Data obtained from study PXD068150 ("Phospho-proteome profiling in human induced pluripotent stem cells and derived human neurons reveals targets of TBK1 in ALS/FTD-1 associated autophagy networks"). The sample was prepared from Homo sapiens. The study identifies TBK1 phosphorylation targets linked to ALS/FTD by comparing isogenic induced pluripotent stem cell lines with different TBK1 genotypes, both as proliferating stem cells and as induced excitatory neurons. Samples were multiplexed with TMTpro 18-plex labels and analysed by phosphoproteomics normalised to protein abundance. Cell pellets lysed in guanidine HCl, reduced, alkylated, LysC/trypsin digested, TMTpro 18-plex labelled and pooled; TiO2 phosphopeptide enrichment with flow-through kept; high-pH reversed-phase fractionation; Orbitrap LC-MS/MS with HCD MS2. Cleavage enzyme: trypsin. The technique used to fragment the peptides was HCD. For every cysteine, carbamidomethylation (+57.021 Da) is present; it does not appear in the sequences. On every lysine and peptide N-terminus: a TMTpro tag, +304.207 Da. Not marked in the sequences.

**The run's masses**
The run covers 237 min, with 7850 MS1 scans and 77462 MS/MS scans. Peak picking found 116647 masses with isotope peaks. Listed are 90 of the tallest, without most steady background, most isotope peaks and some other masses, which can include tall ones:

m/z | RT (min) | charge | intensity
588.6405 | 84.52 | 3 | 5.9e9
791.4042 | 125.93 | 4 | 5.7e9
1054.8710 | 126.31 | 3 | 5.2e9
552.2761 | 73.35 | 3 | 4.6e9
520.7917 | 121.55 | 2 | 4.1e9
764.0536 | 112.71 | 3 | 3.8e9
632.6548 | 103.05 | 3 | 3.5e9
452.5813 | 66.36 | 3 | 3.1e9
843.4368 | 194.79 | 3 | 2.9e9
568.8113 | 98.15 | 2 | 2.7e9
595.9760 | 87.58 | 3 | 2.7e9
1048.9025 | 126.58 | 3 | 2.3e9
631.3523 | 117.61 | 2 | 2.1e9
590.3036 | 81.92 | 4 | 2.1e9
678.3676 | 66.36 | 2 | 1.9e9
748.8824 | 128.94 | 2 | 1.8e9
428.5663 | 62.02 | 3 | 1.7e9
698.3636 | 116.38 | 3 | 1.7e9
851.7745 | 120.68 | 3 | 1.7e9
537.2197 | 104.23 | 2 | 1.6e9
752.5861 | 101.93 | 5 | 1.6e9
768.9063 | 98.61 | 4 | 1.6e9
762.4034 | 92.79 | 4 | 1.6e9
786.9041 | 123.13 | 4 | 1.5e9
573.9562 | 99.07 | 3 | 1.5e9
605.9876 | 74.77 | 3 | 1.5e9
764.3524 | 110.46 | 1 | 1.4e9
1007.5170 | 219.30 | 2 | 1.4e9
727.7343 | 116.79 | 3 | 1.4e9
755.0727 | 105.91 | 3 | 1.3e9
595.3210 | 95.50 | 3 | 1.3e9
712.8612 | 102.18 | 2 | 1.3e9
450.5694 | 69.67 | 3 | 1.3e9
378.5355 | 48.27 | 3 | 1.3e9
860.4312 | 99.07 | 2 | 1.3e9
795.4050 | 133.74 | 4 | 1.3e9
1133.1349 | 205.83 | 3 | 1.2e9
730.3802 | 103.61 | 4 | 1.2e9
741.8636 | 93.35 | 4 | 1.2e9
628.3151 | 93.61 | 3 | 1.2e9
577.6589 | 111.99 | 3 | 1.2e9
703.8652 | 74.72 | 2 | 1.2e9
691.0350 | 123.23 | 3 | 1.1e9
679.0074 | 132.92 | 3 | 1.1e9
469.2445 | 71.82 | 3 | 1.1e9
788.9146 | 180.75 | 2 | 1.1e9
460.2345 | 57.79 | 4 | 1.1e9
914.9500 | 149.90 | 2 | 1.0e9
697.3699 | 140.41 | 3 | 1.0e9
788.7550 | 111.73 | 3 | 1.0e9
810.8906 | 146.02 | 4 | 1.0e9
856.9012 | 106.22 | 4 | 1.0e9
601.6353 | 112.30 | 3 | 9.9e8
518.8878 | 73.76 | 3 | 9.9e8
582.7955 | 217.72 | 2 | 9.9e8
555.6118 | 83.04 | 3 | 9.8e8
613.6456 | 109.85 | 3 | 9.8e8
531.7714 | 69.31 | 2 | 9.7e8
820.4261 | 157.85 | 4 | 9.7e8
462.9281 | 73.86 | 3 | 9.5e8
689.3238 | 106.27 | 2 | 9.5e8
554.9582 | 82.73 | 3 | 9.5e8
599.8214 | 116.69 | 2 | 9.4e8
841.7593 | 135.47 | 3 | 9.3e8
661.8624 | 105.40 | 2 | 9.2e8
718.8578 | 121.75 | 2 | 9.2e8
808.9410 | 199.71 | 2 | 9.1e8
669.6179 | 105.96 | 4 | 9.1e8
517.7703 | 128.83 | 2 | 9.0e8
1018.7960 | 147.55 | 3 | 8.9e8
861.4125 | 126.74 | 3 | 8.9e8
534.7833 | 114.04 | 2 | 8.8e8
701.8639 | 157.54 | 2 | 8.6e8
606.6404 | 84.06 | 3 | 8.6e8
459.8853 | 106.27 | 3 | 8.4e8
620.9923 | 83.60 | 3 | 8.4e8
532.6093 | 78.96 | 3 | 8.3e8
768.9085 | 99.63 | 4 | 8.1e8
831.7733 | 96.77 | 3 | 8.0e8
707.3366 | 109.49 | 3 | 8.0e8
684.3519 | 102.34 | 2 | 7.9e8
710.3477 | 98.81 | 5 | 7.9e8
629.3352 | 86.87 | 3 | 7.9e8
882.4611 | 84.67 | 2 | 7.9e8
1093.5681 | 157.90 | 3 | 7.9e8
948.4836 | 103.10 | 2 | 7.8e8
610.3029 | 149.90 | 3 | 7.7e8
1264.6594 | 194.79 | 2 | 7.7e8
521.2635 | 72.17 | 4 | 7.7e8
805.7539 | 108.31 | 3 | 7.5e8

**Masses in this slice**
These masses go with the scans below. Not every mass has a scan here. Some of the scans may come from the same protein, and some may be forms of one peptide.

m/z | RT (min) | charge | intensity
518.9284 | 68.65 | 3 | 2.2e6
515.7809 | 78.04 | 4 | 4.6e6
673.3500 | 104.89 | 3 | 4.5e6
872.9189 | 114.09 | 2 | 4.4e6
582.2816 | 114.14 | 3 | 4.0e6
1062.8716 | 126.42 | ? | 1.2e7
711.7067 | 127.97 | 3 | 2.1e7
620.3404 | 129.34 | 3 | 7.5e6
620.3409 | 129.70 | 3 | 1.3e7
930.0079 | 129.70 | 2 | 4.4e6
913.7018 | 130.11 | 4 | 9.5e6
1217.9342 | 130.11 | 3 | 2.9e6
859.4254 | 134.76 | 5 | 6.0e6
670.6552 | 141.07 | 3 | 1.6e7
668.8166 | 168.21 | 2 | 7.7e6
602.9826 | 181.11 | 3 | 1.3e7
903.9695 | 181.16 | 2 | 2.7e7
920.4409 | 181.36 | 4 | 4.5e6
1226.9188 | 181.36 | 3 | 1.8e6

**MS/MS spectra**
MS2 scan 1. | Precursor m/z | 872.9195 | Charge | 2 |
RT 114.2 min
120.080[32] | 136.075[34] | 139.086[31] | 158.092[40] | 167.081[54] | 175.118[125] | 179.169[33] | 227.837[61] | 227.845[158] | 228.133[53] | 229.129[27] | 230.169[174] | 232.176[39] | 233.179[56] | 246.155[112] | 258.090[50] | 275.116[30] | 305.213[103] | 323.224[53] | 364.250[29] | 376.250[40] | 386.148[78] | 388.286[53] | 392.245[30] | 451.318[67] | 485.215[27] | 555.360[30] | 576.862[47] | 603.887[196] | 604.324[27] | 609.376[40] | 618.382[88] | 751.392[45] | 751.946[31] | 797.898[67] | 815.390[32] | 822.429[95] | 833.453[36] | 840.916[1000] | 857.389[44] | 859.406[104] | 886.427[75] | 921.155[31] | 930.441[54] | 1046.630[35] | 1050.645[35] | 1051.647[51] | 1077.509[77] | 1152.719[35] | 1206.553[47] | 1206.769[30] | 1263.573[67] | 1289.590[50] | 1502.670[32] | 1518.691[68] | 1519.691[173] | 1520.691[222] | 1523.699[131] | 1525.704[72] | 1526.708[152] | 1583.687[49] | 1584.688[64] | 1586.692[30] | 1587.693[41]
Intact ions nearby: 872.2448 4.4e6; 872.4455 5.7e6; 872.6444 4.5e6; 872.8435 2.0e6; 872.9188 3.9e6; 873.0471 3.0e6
Ion assignments:
  175.118 y1+
  246.155 y2+
  859.406 y7+
  930.441 y8+
  1077.509 y9+
  1206.553 y10+
  392.245 b1+
  815.390 b4+
  886.427 b5+
  158.092 y1-NH3+
  229.129 y2-NH3+
  1289.590 y11-CH4SO+
  604.324 b3-CH4SO+
  751.392 b4-CH4SO+
  822.429 b5-CH4SO+
  364.250 a1+
  840.916 parent-CH4SO++
  120.080 imm(F)
  305.213 cleaved tag
Proposed sequence: SM(ox)EFAPCQVEAR 99%
Source protein: Nuclear pore membrane glycoprotein 210 (NUP210, Q8TEM1)

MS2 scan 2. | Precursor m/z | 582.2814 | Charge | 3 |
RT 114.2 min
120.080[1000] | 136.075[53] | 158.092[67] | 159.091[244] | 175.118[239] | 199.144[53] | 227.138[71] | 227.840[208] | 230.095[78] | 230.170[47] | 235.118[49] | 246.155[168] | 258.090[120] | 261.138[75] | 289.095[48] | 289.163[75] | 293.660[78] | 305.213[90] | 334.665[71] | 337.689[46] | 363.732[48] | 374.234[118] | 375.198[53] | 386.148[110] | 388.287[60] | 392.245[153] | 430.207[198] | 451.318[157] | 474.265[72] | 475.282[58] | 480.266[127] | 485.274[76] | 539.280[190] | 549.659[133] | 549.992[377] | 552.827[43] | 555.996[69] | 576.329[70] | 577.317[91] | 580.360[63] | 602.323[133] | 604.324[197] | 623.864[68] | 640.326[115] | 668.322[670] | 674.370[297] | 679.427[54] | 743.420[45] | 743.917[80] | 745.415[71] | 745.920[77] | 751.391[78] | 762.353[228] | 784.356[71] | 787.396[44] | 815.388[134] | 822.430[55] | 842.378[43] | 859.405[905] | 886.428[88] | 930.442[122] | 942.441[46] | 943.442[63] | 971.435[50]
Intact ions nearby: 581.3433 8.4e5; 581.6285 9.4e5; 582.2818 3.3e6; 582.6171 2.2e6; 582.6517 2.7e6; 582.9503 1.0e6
Same neutral mass as scan 1, in a different charge state and at about the same time. Shared peaks include scan 1's b1+, b4+, b5+, y1+, y2+, y7+ and y8+.
Ion assignments:
  175.118 y1+
  246.155 y2+
  375.198 y3+
  474.265 y4+
  602.323 y5+
  762.353 y6+
  859.405 y7+
  430.207 y7++
  930.442 y8+
  392.245 b1+
  539.280 b2+
  668.322 b3+
  815.388 b4+
  886.428 b5+
  158.092 y1-NH3+
  842.378 y7-NH3+
  475.282 b2-CH4SO+
  604.324 b3-CH4SO+
  751.391 b4-CH4SO+
  822.430 b5-CH4SO+
  640.326 a3+
  787.396 a4+
  230.095 internal-PC-CO
  258.090 internal-PC
  289.095 internal-CQ
  386.148 internal-PCQ
  120.080 imm(F)
  305.213 cleaved tag
Proposed sequence: SM(ox)EFAPCQVEAR 99%
Source protein: Nuclear pore membrane glycoprotein 210 (NUP210, Q8TEM1)

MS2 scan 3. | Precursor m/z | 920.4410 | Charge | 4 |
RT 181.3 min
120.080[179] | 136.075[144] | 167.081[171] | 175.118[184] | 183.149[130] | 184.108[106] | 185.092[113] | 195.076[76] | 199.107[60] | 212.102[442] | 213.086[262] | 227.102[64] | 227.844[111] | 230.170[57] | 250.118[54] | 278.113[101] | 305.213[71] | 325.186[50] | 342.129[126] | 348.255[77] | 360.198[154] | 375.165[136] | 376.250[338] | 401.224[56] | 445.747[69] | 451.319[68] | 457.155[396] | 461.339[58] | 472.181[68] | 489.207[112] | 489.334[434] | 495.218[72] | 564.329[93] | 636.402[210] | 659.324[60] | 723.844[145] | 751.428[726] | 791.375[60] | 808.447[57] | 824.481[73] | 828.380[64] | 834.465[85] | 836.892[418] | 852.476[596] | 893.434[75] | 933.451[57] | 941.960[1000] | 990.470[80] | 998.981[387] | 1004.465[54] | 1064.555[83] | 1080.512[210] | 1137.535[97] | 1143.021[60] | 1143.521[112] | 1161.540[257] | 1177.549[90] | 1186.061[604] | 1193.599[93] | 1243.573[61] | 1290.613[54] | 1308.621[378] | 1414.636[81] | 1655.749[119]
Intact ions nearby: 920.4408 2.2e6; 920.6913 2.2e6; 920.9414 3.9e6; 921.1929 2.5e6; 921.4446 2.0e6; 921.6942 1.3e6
Ion assignments:
  175.118 y1+
  360.198 y3+
  1161.540 y11+
  659.324 y12++
  723.844 y13++
  836.892 y15++
  893.434 y16++
  941.960 y17++
  998.981 y18++
  1080.512 y19++
  1137.535 y20++
  1186.061 y21++
  1243.573 y22++
  376.250 b1+
  489.334 b2+
  636.402 b3+
  751.428 b4+
  852.476 b5+
  1064.555 b7+
  1193.599 b8+
  1308.621 b9+
  1143.521 y11-H2O+
  1655.749 y15-NH3+
  828.380 y15-NH3++
  933.451 y17-NH3++
  990.470 y18-NH3++
  1177.549 y21-NH3++
  834.465 b5-H2O+
  1290.613 b9-H2O+
  348.255 a1+
  461.339 a2+
  824.481 a5+
  184.108 internal-PN-CO
  185.092 internal-PD-CO
  199.107 internal-TP
  212.102 internal-PN
  213.086 internal-PD
  227.102 internal-PE
  250.118 internal-NY-CO
  278.113 internal-NY
  325.186 internal-NPL
  342.129 internal-PDE
  375.165 internal-PNY
  457.155 internal-PDED
  489.207 internal-PNYN
  120.080 imm(F)
  136.075 imm(Y)
  305.213 cleaved tag
Proposed sequence: AIFDTPDEDPNYNPLPEERPGGFAWGEGQR 99%
Source protein: Derlin-2 (DERL2, Q9GZP9)

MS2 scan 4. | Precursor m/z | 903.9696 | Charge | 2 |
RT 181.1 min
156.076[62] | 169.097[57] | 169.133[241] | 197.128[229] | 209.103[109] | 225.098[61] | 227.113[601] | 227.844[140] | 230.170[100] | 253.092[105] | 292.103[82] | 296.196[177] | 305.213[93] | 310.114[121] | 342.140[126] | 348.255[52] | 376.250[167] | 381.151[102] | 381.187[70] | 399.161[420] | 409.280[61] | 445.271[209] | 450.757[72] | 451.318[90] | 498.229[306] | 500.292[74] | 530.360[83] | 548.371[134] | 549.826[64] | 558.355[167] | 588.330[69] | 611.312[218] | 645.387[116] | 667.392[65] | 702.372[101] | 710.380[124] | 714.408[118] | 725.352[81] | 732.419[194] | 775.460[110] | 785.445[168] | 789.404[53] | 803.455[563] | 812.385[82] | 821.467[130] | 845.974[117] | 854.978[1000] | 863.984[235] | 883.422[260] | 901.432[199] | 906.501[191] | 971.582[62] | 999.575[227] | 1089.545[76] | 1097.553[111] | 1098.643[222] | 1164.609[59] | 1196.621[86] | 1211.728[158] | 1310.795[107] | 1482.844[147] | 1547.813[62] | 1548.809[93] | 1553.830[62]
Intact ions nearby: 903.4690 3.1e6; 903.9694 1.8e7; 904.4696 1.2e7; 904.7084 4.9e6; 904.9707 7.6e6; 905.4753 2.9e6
Ion assignments:
  227.113 y2+
  342.140 y3+
  399.161 y4+
  498.229 y5+
  611.312 y6+
  710.380 y7+
  906.501 y9+
  376.250 b1+
  901.432 b6+
  1097.553 b8+
  1196.621 b9+
  209.103 y2-H2O+
  381.151 y4-H2O+
  445.271 b2-H3PO4+
  558.355 b3-H3PO4+
  645.387 b4-H3PO4+
  725.352 b4-H2O+
  732.419 b5-H3PO4+
  812.385 b5-H2O+
  803.455 b6-H3PO4+
  883.422 b6-H2O+
  999.575 b8-H3PO4+
  1098.643 b9-H3PO4+
  1211.728 b10-H3PO4+
  1310.795 b11-H3PO4+
  1482.844 b13-H3PO4+
  348.255 a1+
  854.978 parent-H3PO4++
  169.097 internal-AP
  169.133 internal-PV-CO
  197.128 internal-PV
  225.098 internal-DH-CO
  253.092 internal-DH
  296.196 internal-PVV
  310.114 internal-GDH
  409.280 internal-PVVL
  305.213 cleaved tag
Proposed sequence: AS(ph)LSSAPVVLVGDHA 99%
Source protein: MAP kinase-interacting serine/threonine-protein kinase 2 (MKNK2, Q9HBH9)

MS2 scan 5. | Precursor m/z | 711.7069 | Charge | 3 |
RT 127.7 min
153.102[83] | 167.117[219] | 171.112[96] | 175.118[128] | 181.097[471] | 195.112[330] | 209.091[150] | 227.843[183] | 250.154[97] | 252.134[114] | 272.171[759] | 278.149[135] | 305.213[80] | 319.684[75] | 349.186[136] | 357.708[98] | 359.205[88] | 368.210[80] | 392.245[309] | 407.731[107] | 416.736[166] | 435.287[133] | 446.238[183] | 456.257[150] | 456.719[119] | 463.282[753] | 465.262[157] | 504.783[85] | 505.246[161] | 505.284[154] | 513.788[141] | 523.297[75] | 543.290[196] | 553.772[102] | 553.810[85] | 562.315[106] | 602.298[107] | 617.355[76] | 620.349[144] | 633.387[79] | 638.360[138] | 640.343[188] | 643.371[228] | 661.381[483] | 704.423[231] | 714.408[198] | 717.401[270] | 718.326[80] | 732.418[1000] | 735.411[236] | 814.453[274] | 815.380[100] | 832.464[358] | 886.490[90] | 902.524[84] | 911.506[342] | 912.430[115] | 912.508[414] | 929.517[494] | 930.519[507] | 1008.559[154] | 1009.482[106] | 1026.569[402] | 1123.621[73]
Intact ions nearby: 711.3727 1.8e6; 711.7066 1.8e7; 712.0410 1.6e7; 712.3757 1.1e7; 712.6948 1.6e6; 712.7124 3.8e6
Ion assignments:
  175.118 y1+
  272.171 y2+
  718.326 y6+
  815.380 y7+
  912.430 y8+
  456.719 y8++
  1009.482 y9+
  505.246 y9++
  553.772 y10++
  602.298 y11++
  392.245 b1+
  463.282 b2+
  661.381 b4+
  732.418 b5+
  930.519 b7+
  523.297 y5-H3PO4+
  620.349 y6-H3PO4+
  717.401 y7-H3PO4+
  359.205 y7-H3PO4++
  814.453 y8-H3PO4+
  407.731 y8-H3PO4++
  911.506 y9-H3PO4+
  456.257 y9-H3PO4++
  1008.559 y10-H3PO4+
  504.783 y10-H3PO4++
  643.371 b4-H2O+
  714.408 b5-H2O+
  912.508 b7-H2O+
  435.287 a2+
  633.387 a4+
  704.423 a5+
  902.524 a7+
  167.117 internal-PP-CO
  195.112 internal-PP
  305.213 cleaved tag
Proposed sequence: SAPTAPTPPPPPPPAT(ph)PR 55%; or SAPTAPT(ph)PPPPPPPATPR 45%
The fragments leave the site open.
Source protein: Zinc finger MYM-type protein 3 (ZMYM3, Q14202)

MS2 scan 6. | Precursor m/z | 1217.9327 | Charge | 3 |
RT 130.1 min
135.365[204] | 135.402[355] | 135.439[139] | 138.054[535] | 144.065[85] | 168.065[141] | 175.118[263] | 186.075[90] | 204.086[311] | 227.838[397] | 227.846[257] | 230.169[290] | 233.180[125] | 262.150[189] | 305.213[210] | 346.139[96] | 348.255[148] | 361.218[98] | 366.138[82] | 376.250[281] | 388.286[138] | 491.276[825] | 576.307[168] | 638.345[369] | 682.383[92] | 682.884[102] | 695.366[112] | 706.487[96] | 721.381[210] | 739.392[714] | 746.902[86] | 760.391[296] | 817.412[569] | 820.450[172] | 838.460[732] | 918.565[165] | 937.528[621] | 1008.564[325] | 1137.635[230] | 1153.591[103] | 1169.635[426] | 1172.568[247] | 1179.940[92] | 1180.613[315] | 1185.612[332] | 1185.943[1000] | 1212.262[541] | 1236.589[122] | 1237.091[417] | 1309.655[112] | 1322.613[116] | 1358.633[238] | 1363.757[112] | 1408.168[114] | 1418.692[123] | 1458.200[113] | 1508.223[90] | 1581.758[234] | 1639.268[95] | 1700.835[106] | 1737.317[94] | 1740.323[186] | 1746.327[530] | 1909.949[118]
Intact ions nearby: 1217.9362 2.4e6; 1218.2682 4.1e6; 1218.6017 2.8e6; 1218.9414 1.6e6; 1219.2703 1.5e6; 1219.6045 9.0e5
Ion assignments:
  175.118 y1+
  262.150 y2+
  361.218 y3+
  576.307 y6+
  760.391 y8+
  817.412 y9+
  1363.757 y11+
  682.383 y11++
  746.902 y12++
  1909.949 y17+
  1236.589 y23++
  1322.613 y25++
  376.250 b1+
  491.276 b2+
  638.345 b3+
  739.392 b4+
  838.460 b5+
  937.528 b6+
  1008.564 b7+
  1180.613 b9+
  1309.655 b10+
  721.381 b4-H2O+
  820.450 b5-H2O+
  348.255 a1+
  1212.262 parent-NH3+++
  305.213 cleaved tag
  682.884 y11++ iso1
Proposed sequence: ADFTVVAGDEGSSTTGGSSEENKGPSGSAVSR 99%
Source protein: DNA ligase 3 (LIG3, P49916)

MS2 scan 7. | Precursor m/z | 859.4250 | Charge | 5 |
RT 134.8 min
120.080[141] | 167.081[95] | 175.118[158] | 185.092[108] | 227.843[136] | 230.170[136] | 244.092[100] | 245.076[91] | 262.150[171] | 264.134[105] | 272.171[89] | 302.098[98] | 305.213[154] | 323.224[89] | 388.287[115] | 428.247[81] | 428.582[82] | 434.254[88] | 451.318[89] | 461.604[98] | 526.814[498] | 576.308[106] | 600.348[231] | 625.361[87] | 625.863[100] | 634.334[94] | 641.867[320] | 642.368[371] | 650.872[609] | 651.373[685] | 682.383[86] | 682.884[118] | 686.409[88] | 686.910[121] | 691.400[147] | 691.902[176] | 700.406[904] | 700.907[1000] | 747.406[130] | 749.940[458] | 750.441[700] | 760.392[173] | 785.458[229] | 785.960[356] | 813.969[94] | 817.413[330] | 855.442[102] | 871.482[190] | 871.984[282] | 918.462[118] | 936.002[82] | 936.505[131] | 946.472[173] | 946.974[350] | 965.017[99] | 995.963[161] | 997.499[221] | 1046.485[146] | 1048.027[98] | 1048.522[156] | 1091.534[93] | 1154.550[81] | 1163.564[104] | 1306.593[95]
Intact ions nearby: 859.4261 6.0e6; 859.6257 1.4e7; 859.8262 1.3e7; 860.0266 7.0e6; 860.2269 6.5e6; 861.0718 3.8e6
Ion assignments:
  175.118 y1+
  262.150 y2+
  576.308 y6+
  760.392 y8+
  817.413 y9+
  625.361 y10++
  682.383 y11++
  434.254 b1+
  526.814 b4++
  600.348 b5++
  650.872 b6++
  700.406 b7++
  749.940 b8++
  785.458 b9++
  813.969 b10++
  871.482 b11++
  936.002 b12++
  946.472 y17-H3PO4++
  641.867 b6-H2O++
  691.400 b7-H2O++
  167.081 internal-PS-H2O
  185.092 internal-PS
  244.092 internal-EN
  245.076 internal-DE
  302.098 internal-GDE
  120.080 imm(F)
  305.213 cleaved tag
  625.863 y10++ iso1
  642.368 b6-H2O++ iso1
  651.373 b6++ iso1
  682.884 y11++ iso1
  691.902 b7-H2O++ iso1
  700.907 b7++ iso1
  750.441 b8++ iso1
  785.960 b9++ iso1
  871.984 b11++ iso1
  936.505 b12++ iso1
  946.974 y17-H3PO4++ iso1
Proposed sequence: EKADFTVVAGDEGSSTTGGS(ph)SEENKGPSGSAVSR 45%; or EKADFTVVAGDEGSSTTGGSS(ph)EENKGPSGSAVSR 40%; or EKADFTVVAGDEGSS(ph)TTGGSSEENKGPSGSAVSR 5%
The fragments leave the site open.
Source protein: DNA ligase 3 (LIG3, P49916)

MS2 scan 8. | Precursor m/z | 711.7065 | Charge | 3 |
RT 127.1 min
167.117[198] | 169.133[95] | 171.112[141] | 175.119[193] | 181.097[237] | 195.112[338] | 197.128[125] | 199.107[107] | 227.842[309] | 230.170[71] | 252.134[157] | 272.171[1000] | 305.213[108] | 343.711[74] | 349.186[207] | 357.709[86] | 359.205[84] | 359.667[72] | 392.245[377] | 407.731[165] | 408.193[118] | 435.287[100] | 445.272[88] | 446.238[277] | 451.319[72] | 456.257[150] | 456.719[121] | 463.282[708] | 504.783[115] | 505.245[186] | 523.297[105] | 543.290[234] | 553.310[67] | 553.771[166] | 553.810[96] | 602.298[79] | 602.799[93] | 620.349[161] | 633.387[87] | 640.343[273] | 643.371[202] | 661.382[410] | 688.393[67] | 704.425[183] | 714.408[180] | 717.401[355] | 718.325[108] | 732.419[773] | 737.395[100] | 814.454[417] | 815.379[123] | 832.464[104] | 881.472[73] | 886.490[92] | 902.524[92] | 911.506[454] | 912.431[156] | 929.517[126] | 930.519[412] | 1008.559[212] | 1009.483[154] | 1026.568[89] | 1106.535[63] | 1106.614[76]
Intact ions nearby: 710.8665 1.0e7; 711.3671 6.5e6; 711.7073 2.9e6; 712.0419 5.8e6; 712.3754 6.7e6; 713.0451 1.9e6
Ion assignments:
  175.119 y1+
  272.171 y2+
  718.325 y6+
  359.667 y6++
  815.379 y7+
  408.193 y7++
  912.431 y8+
  456.719 y8++
  1009.483 y9+
  505.245 y9++
  1106.535 y10+
  553.771 y10++
  602.298 y11++
  392.245 b1+
  463.282 b2+
  661.382 b4+
  732.419 b5+
  930.519 b7+
  523.297 y5-H3PO4+
  620.349 y6-H3PO4+
  717.401 y7-H3PO4+
  359.205 y7-H3PO4++
  814.454 y8-H3PO4+
  407.731 y8-H3PO4++
  911.506 y9-H3PO4+
  456.257 y9-H3PO4++
  1008.559 y10-H3PO4+
  504.783 y10-H3PO4++
  553.310 y11-H3PO4++
  445.272 b2-H2O+
  643.371 b4-H2O+
  714.408 b5-H2O+
  1106.614 b9-H2O+
  435.287 a2+
  633.387 a4+
  704.425 a5+
  902.524 a7+
  167.117 internal-PP-CO
  171.112 internal-PT-CO
  181.097 internal-PT-H2O
  195.112 internal-PP
  199.107 internal-PT
  305.213 cleaved tag
  602.799 y11++ iso1
Proposed sequence: SAPTAPTPPPPPPPAT(ph)PR 99%
Source protein: Zinc finger MYM-type protein 3 (ZMYM3, Q14202)

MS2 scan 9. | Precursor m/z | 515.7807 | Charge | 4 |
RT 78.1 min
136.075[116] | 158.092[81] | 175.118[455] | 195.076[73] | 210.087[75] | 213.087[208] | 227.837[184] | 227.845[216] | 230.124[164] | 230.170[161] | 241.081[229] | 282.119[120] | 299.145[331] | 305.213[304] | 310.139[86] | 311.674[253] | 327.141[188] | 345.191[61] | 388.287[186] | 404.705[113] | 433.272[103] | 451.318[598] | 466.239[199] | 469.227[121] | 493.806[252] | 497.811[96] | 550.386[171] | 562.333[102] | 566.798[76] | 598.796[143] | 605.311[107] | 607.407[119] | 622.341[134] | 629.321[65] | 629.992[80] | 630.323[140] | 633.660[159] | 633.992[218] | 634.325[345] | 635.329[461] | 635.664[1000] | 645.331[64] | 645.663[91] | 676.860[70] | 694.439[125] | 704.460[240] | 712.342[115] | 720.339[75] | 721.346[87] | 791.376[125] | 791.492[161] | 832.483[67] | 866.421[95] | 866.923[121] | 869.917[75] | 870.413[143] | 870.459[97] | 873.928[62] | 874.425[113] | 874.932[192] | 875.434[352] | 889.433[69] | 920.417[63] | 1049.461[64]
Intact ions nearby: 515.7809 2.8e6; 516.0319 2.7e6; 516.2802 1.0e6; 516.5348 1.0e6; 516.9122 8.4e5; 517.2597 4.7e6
Ion assignments:
  175.118 y1+
  466.239 y3+
  622.341 y4+
  311.674 y4++
  404.705 y6++
  469.227 y7++
  433.272 b1+
  497.811 b3++
  562.333 b4++
  158.092 y1-NH3+
  605.311 y4-NH3+
  720.339 y5-NH3+
  791.376 y6-NH3+
  920.417 y7-NH3+
  1049.461 y8-NH3+
  870.459 b9-H2O++
  136.075 imm(Y)
  305.213 cleaved tag
Proposed sequence: QEKEEADRYQR 99%
Source protein: Structural maintenance of chromosomes protein 1A (SMC1A, Q14683)

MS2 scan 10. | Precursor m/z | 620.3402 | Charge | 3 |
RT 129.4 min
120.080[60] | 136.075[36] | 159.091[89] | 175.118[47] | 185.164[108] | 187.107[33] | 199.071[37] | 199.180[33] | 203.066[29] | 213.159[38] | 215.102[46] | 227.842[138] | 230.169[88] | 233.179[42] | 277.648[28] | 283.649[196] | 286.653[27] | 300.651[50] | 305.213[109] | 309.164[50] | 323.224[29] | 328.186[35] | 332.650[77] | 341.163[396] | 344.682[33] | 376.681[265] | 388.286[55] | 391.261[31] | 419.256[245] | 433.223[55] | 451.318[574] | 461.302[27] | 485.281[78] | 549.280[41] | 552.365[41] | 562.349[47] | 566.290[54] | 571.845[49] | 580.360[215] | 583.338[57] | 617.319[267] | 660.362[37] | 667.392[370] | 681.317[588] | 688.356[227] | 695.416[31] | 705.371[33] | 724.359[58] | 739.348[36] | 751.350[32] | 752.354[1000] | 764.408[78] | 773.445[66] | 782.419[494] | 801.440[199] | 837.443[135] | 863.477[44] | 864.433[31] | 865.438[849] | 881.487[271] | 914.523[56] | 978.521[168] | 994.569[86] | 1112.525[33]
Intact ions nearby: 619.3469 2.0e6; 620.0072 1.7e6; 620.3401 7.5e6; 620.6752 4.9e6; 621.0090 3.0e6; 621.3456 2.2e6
Ion assignments:
  451.318 y1+
  580.360 y2+
  667.392 y3+
  782.419 y4+
  881.487 y5+
  994.569 y6+
  419.256 b1+
  566.290 b2+
  681.317 b3+
  752.354 b4+
  865.438 b5+
  978.521 b6+
  562.349 y2-H2O+
  764.408 y4-H2O+
  863.477 y5-H2O+
  617.319 b3-CH4SO+
  688.356 b4-CH4SO+
  801.440 b5-CH4SO+
  914.523 b6-CH4SO+
  391.261 a1+
  724.359 a4+
  837.443 a5+
  185.164 internal-IV-CO
  187.107 internal-VD-CO
  203.066 internal-DS
  213.159 internal-IV
  215.102 internal-VD
  328.186 internal-IVD
  305.213 cleaved tag
Proposed sequence: NM(ox)DAIIVDSEK 99%
Source protein: Structural maintenance of chromosomes protein 1A (SMC1A, Q14683)

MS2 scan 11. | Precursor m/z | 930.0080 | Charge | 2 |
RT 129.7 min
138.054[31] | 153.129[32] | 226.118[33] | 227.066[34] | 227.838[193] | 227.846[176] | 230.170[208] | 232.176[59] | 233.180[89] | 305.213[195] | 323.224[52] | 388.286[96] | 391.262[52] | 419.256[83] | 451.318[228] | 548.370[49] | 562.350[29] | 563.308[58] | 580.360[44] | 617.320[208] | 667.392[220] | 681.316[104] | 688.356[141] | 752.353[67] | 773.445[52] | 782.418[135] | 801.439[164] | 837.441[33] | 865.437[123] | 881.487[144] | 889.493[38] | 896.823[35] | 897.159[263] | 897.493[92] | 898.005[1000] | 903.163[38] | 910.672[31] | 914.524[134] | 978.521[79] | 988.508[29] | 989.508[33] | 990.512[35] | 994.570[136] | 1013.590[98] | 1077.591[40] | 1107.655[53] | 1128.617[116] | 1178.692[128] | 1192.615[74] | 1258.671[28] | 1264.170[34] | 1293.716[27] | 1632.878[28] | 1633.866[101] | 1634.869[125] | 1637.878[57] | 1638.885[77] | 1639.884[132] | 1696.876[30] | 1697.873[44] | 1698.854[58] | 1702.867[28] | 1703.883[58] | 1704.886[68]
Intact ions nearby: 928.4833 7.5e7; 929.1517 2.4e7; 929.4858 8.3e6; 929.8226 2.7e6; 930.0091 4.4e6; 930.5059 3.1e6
Same neutral mass as scan 10, at another charge and at about the same time. The peaks in common include scan 10's b5+, b6+, y1+, y2+, y3+, y4+, y5+ and y6+.
Ion assignments:
  451.318 y1+
  580.360 y2+
  667.392 y3+
  782.418 y4+
  881.487 y5+
  994.570 y6+
  1107.655 y7+
  1178.692 y8+
  1293.716 y9+
  419.256 b1+
  681.316 b3+
  752.353 b4+
  865.437 b5+
  978.521 b6+
  1077.591 b7+
  1192.615 b8+
  562.350 y2-H2O+
  617.320 b3-CH4SO+
  688.356 b4-CH4SO+
  801.439 b5-CH4SO+
  914.524 b6-CH4SO+
  1013.590 b7-CH4SO+
  1128.617 b8-CH4SO+
  391.262 a1+
  837.441 a5+
  898.005 parent-CH4SO++
  305.213 cleaved tag
Proposed sequence: NM(ox)DAIIVDSEK 99%
Source protein: Structural maintenance of chromosomes protein 1A (SMC1A, Q14683)

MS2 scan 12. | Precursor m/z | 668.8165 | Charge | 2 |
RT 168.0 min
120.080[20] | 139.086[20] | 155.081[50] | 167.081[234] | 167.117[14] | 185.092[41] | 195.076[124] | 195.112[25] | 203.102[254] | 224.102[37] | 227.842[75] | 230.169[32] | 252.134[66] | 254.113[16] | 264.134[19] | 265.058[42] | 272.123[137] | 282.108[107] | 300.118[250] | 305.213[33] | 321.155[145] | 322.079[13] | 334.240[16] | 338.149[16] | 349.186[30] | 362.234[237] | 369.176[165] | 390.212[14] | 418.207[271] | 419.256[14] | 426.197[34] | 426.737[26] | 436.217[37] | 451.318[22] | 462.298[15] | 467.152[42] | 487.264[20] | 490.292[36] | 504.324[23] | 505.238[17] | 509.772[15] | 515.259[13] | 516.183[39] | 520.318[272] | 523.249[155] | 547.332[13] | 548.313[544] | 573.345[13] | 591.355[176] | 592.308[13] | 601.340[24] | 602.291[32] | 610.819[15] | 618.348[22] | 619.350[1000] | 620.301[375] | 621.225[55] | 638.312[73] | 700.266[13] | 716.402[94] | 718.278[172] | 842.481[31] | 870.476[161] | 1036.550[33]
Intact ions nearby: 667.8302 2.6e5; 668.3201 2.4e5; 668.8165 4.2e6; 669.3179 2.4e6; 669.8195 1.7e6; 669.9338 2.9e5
Ion assignments:
  467.152 y4+
  621.225 y6+
  718.278 y7+
  362.234 b1+
  548.313 b2+
  619.350 b3+
  716.402 b4+
  870.476 b6+
  185.092 y2-H3PO4+
  265.058 y2-H2O+
  272.123 y3-H3PO4+
  369.176 y4-H3PO4+
  426.197 y5-H3PO4+
  523.249 y6-H3PO4+
  620.301 y7-H3PO4+
  700.266 y7-H2O+
  601.340 b3-H2O+
  1036.550 b8-H2O+
  334.240 a1+
  520.318 a2+
  591.355 a3+
  842.481 a6+
  155.081 internal-PG
  167.117 internal-PP-CO
  195.112 internal-PP
  252.134 internal-PPG
  349.186 internal-PPGP
  436.217 internal-PPGPS
  305.213 cleaved tag
Proposed sequence: GWAPPGPSPS(ph) 90%; or GWAPPGPS(ph)PS 10%
The fragments leave the site open.
Source protein: Zinc finger MYM-type protein 3 (ZMYM3, Q14202)

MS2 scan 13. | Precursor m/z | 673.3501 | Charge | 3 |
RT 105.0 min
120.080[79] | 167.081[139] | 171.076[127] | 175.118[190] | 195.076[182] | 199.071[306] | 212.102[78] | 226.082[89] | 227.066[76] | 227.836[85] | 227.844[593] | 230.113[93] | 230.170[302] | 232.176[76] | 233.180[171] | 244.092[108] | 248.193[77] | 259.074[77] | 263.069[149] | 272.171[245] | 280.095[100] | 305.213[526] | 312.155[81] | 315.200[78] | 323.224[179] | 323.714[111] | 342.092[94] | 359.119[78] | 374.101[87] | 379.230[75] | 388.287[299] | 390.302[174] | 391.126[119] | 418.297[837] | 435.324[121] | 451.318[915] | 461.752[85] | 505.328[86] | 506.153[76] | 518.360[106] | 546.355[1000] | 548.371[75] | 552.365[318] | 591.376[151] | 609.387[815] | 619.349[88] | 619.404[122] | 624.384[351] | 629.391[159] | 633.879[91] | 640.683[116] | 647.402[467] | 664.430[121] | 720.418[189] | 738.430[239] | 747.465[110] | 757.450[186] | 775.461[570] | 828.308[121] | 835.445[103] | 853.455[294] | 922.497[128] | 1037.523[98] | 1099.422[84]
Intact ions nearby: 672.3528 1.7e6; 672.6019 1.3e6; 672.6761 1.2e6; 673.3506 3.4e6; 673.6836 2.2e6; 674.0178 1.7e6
Ion assignments:
  451.318 y1+
  552.365 y2+
  609.387 y3+
  738.430 y4+
  853.455 y5+
  418.297 b1+
  546.355 b2+
  647.402 b3+
  775.461 b4+
  922.497 b5+
  1037.523 b6+
  591.376 y3-H2O+
  720.418 y4-H2O+
  835.445 y5-H2O+
  629.391 b3-H2O+
  757.450 b4-H2O+
  390.302 a1+
  518.360 a2+
  619.404 a3+
  747.465 a4+
  212.102 internal-QT-H2O
  230.113 internal-QT
  244.092 internal-DQ
  263.069 internal-M(ox)D
  359.119 internal-DQD
  391.126 internal-QM(ox)D
  506.153 internal-M(ox)DQD
  305.213 cleaved tag
Proposed sequence: LQTQM(ox)DQDEGTK 99%
Source protein: Conserved oligomeric Golgi complex subunit 3 (COG3, Q96JB2)

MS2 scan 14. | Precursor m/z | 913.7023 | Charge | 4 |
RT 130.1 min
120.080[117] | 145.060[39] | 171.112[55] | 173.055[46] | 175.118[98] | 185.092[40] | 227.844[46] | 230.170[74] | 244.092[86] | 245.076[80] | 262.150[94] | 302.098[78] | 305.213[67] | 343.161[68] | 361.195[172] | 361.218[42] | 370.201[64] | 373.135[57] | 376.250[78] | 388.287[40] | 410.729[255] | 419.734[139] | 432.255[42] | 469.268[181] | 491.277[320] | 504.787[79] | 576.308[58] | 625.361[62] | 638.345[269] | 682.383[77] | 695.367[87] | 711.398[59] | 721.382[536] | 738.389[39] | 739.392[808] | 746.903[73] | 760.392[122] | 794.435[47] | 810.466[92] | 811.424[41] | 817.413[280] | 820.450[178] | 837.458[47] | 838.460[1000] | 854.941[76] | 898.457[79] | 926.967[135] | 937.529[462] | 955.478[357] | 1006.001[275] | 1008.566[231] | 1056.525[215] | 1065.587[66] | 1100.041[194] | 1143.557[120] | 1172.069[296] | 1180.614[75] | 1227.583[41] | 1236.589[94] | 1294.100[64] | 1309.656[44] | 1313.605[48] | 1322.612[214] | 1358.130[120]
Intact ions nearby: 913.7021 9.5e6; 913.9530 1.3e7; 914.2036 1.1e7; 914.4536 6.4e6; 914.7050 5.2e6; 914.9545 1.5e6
The same neutral mass as scan 6, in a different charge state and at about the same time. Recurring here: that scan's y3+, y6+, y8+, y9+, y11++, y12++, y23++ and y25++.
Ion assignments:
  175.118 y1+
  262.150 y2+
  361.218 y3+
  432.255 y4+
  576.308 y6+
  760.392 y8+
  817.413 y9+
  625.361 y10++
  682.383 y11++
  746.903 y12++
  811.424 y13++
  854.941 y14++
  898.457 y15++
  926.967 y16++
  955.478 y17++
  1006.001 y18++
  1056.525 y19++
  1100.041 y20++
  1143.557 y21++
  1172.069 y22++
  1236.589 y23++
  1294.100 y24++
  1322.612 y25++
  1358.130 y26++
  376.250 b1+
  491.277 b2+
  638.345 b3+
  739.392 b4+
  838.460 b5+
  937.529 b6+
  1008.566 b7+
  1065.587 b8+
  1180.614 b9+
  1309.656 b10+
  738.389 y12-NH3++
  1227.583 y23-H2O++
  1313.605 y25-H2O++
  721.382 b4-H2O+
  820.450 b5-H2O+
  711.398 a4+
  810.466 a5+
  145.060 internal-GS
  171.112 internal-VA
  173.055 internal-GD
  185.092 internal-PS
  244.092 internal-EN
  245.076 internal-DE
  302.098 internal-GDE
  343.161 internal-VAGD
  373.135 internal-EEN
  120.080 imm(F)
  305.213 cleaved tag
Proposed sequence: ADFTVVAGDEGSSTTGGSSEENKGPSGSAVSR 99%
Source protein: DNA ligase 3 (LIG3, P49916)

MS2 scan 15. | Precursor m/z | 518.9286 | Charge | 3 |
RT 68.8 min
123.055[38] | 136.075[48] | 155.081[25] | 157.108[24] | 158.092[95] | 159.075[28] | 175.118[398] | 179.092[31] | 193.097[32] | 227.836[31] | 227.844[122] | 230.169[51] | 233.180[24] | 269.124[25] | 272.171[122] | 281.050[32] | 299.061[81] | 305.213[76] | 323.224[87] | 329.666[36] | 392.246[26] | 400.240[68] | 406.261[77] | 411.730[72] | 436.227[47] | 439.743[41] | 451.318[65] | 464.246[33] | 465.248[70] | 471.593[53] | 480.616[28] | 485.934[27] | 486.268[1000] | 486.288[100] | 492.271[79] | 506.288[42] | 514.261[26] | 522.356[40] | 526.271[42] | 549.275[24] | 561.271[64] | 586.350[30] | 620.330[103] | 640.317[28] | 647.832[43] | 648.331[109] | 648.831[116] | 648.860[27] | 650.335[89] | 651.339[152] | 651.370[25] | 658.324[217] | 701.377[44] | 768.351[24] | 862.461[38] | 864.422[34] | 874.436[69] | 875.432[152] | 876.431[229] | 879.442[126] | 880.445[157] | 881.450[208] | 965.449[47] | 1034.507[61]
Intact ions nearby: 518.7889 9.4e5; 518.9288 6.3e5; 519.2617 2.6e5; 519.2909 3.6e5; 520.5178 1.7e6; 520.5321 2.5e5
Ion assignments:
  175.118 y1+
  561.271 y7+
  658.324 y8+
  329.666 y8++
  436.227 y10++
  406.261 b1+
  157.108 y1-H2O+
  158.092 y1-NH3+
  586.350 b3-H3PO4+
  879.442 b5-H2O+
  400.240 b5-H3PO4++
  486.268 parent-H3PO4+++
  155.081 internal-PG
  159.075 internal-GT
  269.124 internal-PGGG
  305.213 cleaved tag
Proposed sequence: TPT(ph)GRPGGGGGTR 90%; or T(ph)PTGRPGGGGGTR 10%
The fragments leave the site open.
Source protein: Serum response factor (SRF, P11831)

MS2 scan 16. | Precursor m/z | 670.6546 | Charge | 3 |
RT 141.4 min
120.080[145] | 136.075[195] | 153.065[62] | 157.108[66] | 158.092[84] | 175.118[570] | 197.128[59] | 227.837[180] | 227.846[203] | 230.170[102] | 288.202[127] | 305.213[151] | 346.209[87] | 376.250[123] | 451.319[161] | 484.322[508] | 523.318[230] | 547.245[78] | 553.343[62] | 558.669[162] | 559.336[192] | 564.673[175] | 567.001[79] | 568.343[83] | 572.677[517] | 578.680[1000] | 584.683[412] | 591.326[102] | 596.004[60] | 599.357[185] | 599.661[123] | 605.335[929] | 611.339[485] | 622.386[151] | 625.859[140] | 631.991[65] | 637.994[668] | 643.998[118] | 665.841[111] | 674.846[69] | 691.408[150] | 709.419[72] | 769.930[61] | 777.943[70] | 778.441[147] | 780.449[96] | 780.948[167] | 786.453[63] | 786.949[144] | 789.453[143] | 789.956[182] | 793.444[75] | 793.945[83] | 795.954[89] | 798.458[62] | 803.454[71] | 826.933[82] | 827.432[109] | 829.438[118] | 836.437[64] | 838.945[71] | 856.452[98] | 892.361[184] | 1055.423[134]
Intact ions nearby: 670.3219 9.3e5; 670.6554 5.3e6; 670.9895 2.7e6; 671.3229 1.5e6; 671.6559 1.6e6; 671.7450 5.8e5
Ion assignments:
  175.118 y1+
  547.245 y5+
  892.361 y8+
  1055.423 y9+
  376.250 b1+
  523.318 b2+
  622.386 b3+
  709.419 b4+
  856.452 b5+
  157.108 y1-H2O+
  158.092 y1-NH3+
  691.408 b4-H2O+
  120.080 imm(F)
  136.075 imm(Y)
  305.213 cleaved tag
Proposed sequence: AFVSM(ox)VYSEEGAEDR 99%
Source protein: Structural maintenance of chromosomes protein 1A (SMC1A, Q14683)

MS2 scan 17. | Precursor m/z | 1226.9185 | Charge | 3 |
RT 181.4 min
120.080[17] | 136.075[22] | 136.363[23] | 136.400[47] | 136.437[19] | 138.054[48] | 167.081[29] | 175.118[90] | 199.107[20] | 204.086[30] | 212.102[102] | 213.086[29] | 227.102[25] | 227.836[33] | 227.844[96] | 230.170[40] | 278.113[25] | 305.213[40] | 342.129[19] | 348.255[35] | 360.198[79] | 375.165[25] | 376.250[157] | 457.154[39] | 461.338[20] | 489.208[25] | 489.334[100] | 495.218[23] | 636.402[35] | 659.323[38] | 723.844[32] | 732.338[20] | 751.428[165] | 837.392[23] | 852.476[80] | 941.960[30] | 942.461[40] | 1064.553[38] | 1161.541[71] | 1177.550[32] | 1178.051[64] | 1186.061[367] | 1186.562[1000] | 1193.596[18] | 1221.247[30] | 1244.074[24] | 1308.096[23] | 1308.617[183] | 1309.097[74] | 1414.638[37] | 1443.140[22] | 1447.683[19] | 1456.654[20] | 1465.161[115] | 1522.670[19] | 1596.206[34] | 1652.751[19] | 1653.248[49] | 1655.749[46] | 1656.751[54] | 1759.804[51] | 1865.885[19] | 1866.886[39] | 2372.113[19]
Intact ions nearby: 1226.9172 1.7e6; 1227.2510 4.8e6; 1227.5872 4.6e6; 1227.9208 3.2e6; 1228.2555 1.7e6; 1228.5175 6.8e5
The same neutral mass as scan 3, at another charge and at about the same time. Recurring here: scan 3's b9+, y1+, y3+, y11+, y12++, y13++, y17++ and y21++.
Ion assignments:
  175.118 y1+
  360.198 y3+
  732.338 y6+
  1161.541 y11+
  659.323 y12++
  723.844 y13++
  941.960 y17++
  1186.061 y21++
  1308.096 y23++
  376.250 b1+
  489.334 b2+
  636.402 b3+
  751.428 b4+
  852.476 b5+
  1064.553 b7+
  1193.596 b8+
  1308.617 b9+
  1655.749 y15-NH3+
  1865.885 y17-NH3+
  1177.550 y21-NH3++
  348.255 a1+
  461.338 a2+
  1221.247 parent-NH3+++
  199.107 internal-TP
  212.102 internal-PN
  213.086 internal-PD
  227.102 internal-PE
  278.113 internal-NY
  342.129 internal-PDE
  375.165 internal-PNY
  457.154 internal-PDED
  489.208 internal-PNYN
  120.080 imm(F)
  136.075 imm(Y)
  305.213 cleaved tag
  942.461 y17++ iso1
  1178.051 y21-NH3++ iso1
  1186.562 y21++ iso1
  1656.751 y15-NH3+ iso1
  1866.886 y17-NH3+ iso1
Proposed sequence: AIFDTPDEDPNYNPLPEERPGGFAWGEGQR 99%
Source protein: Derlin-2 (DERL2, Q9GZP9)

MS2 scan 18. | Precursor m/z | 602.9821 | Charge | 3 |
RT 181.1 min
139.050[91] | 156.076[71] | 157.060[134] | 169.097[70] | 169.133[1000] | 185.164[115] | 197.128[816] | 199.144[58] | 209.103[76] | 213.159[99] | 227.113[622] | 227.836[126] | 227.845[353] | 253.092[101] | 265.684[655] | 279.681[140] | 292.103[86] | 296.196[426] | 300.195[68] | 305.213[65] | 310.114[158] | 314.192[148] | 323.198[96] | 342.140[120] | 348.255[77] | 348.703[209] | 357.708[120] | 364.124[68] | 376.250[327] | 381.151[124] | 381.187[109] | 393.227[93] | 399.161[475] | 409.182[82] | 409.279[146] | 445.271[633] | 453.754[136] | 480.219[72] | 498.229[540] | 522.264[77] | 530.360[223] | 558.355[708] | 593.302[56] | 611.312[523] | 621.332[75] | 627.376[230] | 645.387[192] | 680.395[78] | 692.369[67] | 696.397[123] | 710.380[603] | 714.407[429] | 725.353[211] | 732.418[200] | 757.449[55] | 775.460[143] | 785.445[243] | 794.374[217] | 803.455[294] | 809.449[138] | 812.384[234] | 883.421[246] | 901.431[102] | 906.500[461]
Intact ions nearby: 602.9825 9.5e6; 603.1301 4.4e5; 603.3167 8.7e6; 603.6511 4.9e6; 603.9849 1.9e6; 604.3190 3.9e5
Same neutral mass as scan 4, in a different charge state and at about the same time. Shared peaks include that scan's b6+, y2+, y3+, y4+, y5+, y6+, y7+ and y9+.
Ion assignments:
  227.113 y2+
  342.140 y3+
  399.161 y4+
  498.229 y5+
  611.312 y6+
  710.380 y7+
  809.449 y8+
  906.500 y9+
  453.754 y9++
  376.250 b1+
  901.431 b6+
  209.103 y2-H2O+
  381.151 y4-H2O+
  480.219 y5-H2O+
  593.302 y6-H2O+
  692.369 y7-H2O+
  445.271 b2-H3PO4+
  558.355 b3-H3PO4+
  645.387 b4-H3PO4+
  725.353 b4-H2O+
  732.418 b5-H3PO4+
  812.384 b5-H2O+
  803.455 b6-H3PO4+
  883.421 b6-H2O+
  348.255 a1+
  169.097 internal-AP
  169.133 internal-PV-CO
  185.164 internal-VL-CO
  197.128 internal-PV
  199.144 internal-VV
  213.159 internal-VL
  253.092 internal-DH
  296.196 internal-PVV
  310.114 internal-GDH
  409.182 internal-VGDH
  409.279 internal-PVVL
  305.213 cleaved tag
Proposed sequence: AS(ph)LSSAPVVLVGDHA 99%
Source protein: MAP kinase-interacting serine/threonine-protein kinase 2 (MKNK2, Q9HBH9)

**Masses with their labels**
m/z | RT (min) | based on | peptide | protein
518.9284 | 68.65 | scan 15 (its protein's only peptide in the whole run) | TPT(ph)GRPGGGGGTR (site uncertain) | SRF (rests on one peptide)
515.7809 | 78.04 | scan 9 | QEKEEADRYQR | SMC1A
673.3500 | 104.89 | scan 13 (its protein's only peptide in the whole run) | LQTQM(ox)DQDEGTK | COG3 (rests on one peptide)
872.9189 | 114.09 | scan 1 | SM(ox)EFAPCQVEAR | NUP210
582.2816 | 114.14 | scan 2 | SM(ox)EFAPCQVEAR | NUP210
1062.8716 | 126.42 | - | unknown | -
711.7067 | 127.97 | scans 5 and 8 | SAPTAPTPPPPPPPAT(ph)PR | ZMYM3
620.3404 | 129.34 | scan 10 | NM(ox)DAIIVDSEK | SMC1A
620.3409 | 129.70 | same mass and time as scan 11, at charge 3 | NM(ox)DAIIVDSEK | SMC1A
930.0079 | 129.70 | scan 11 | NM(ox)DAIIVDSEK | SMC1A
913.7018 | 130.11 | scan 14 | ADFTVVAGDEGSSTTGGSSEENKGPSGSAVSR | LIG3
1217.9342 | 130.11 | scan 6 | ADFTVVAGDEGSSTTGGSSEENKGPSGSAVSR | LIG3
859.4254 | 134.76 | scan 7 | EKADFTVVAGDEGSSTTGGS(ph)SEENKGPSGSAVSR (site uncertain) | LIG3
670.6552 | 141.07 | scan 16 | AFVSM(ox)VYSEEGAEDR | SMC1A
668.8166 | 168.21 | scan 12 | GWAPPGPSPS(ph) (site uncertain) | ZMYM3
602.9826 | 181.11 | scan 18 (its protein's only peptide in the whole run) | AS(ph)LSSAPVVLVGDHA | MKNK2 (rests on one peptide)
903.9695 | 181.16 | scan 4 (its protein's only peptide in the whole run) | AS(ph)LSSAPVVLVGDHA | MKNK2 (rests on one peptide)
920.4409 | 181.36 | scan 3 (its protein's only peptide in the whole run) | AIFDTPDEDPNYNPLPEERPGGFAWGEGQR | DERL2 (rests on one peptide)
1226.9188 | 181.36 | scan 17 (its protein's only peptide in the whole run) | AIFDTPDEDPNYNPLPEERPGGFAWGEGQR | DERL2 (rests on one peptide)

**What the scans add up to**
- Scans 5, 8 and 12: 2 peptides of Zinc finger MYM-type protein 3 (ZMYM3, Q14202). These scans cover residues 44-53 and 811-828 of its 1370 residues.
- Scans 6, 7 and 14: 2 peptides of DNA ligase 3 (LIG3, P49916). These scans cover residues 834-867 of its 1009 residues.
- Scans 9, 10, 11 and 16: 3 peptides of Structural maintenance of chromosomes protein 1A (SMC1A, Q14683). These scans cover residues 78-92, 201-211 and 541-551 of its 1233 residues.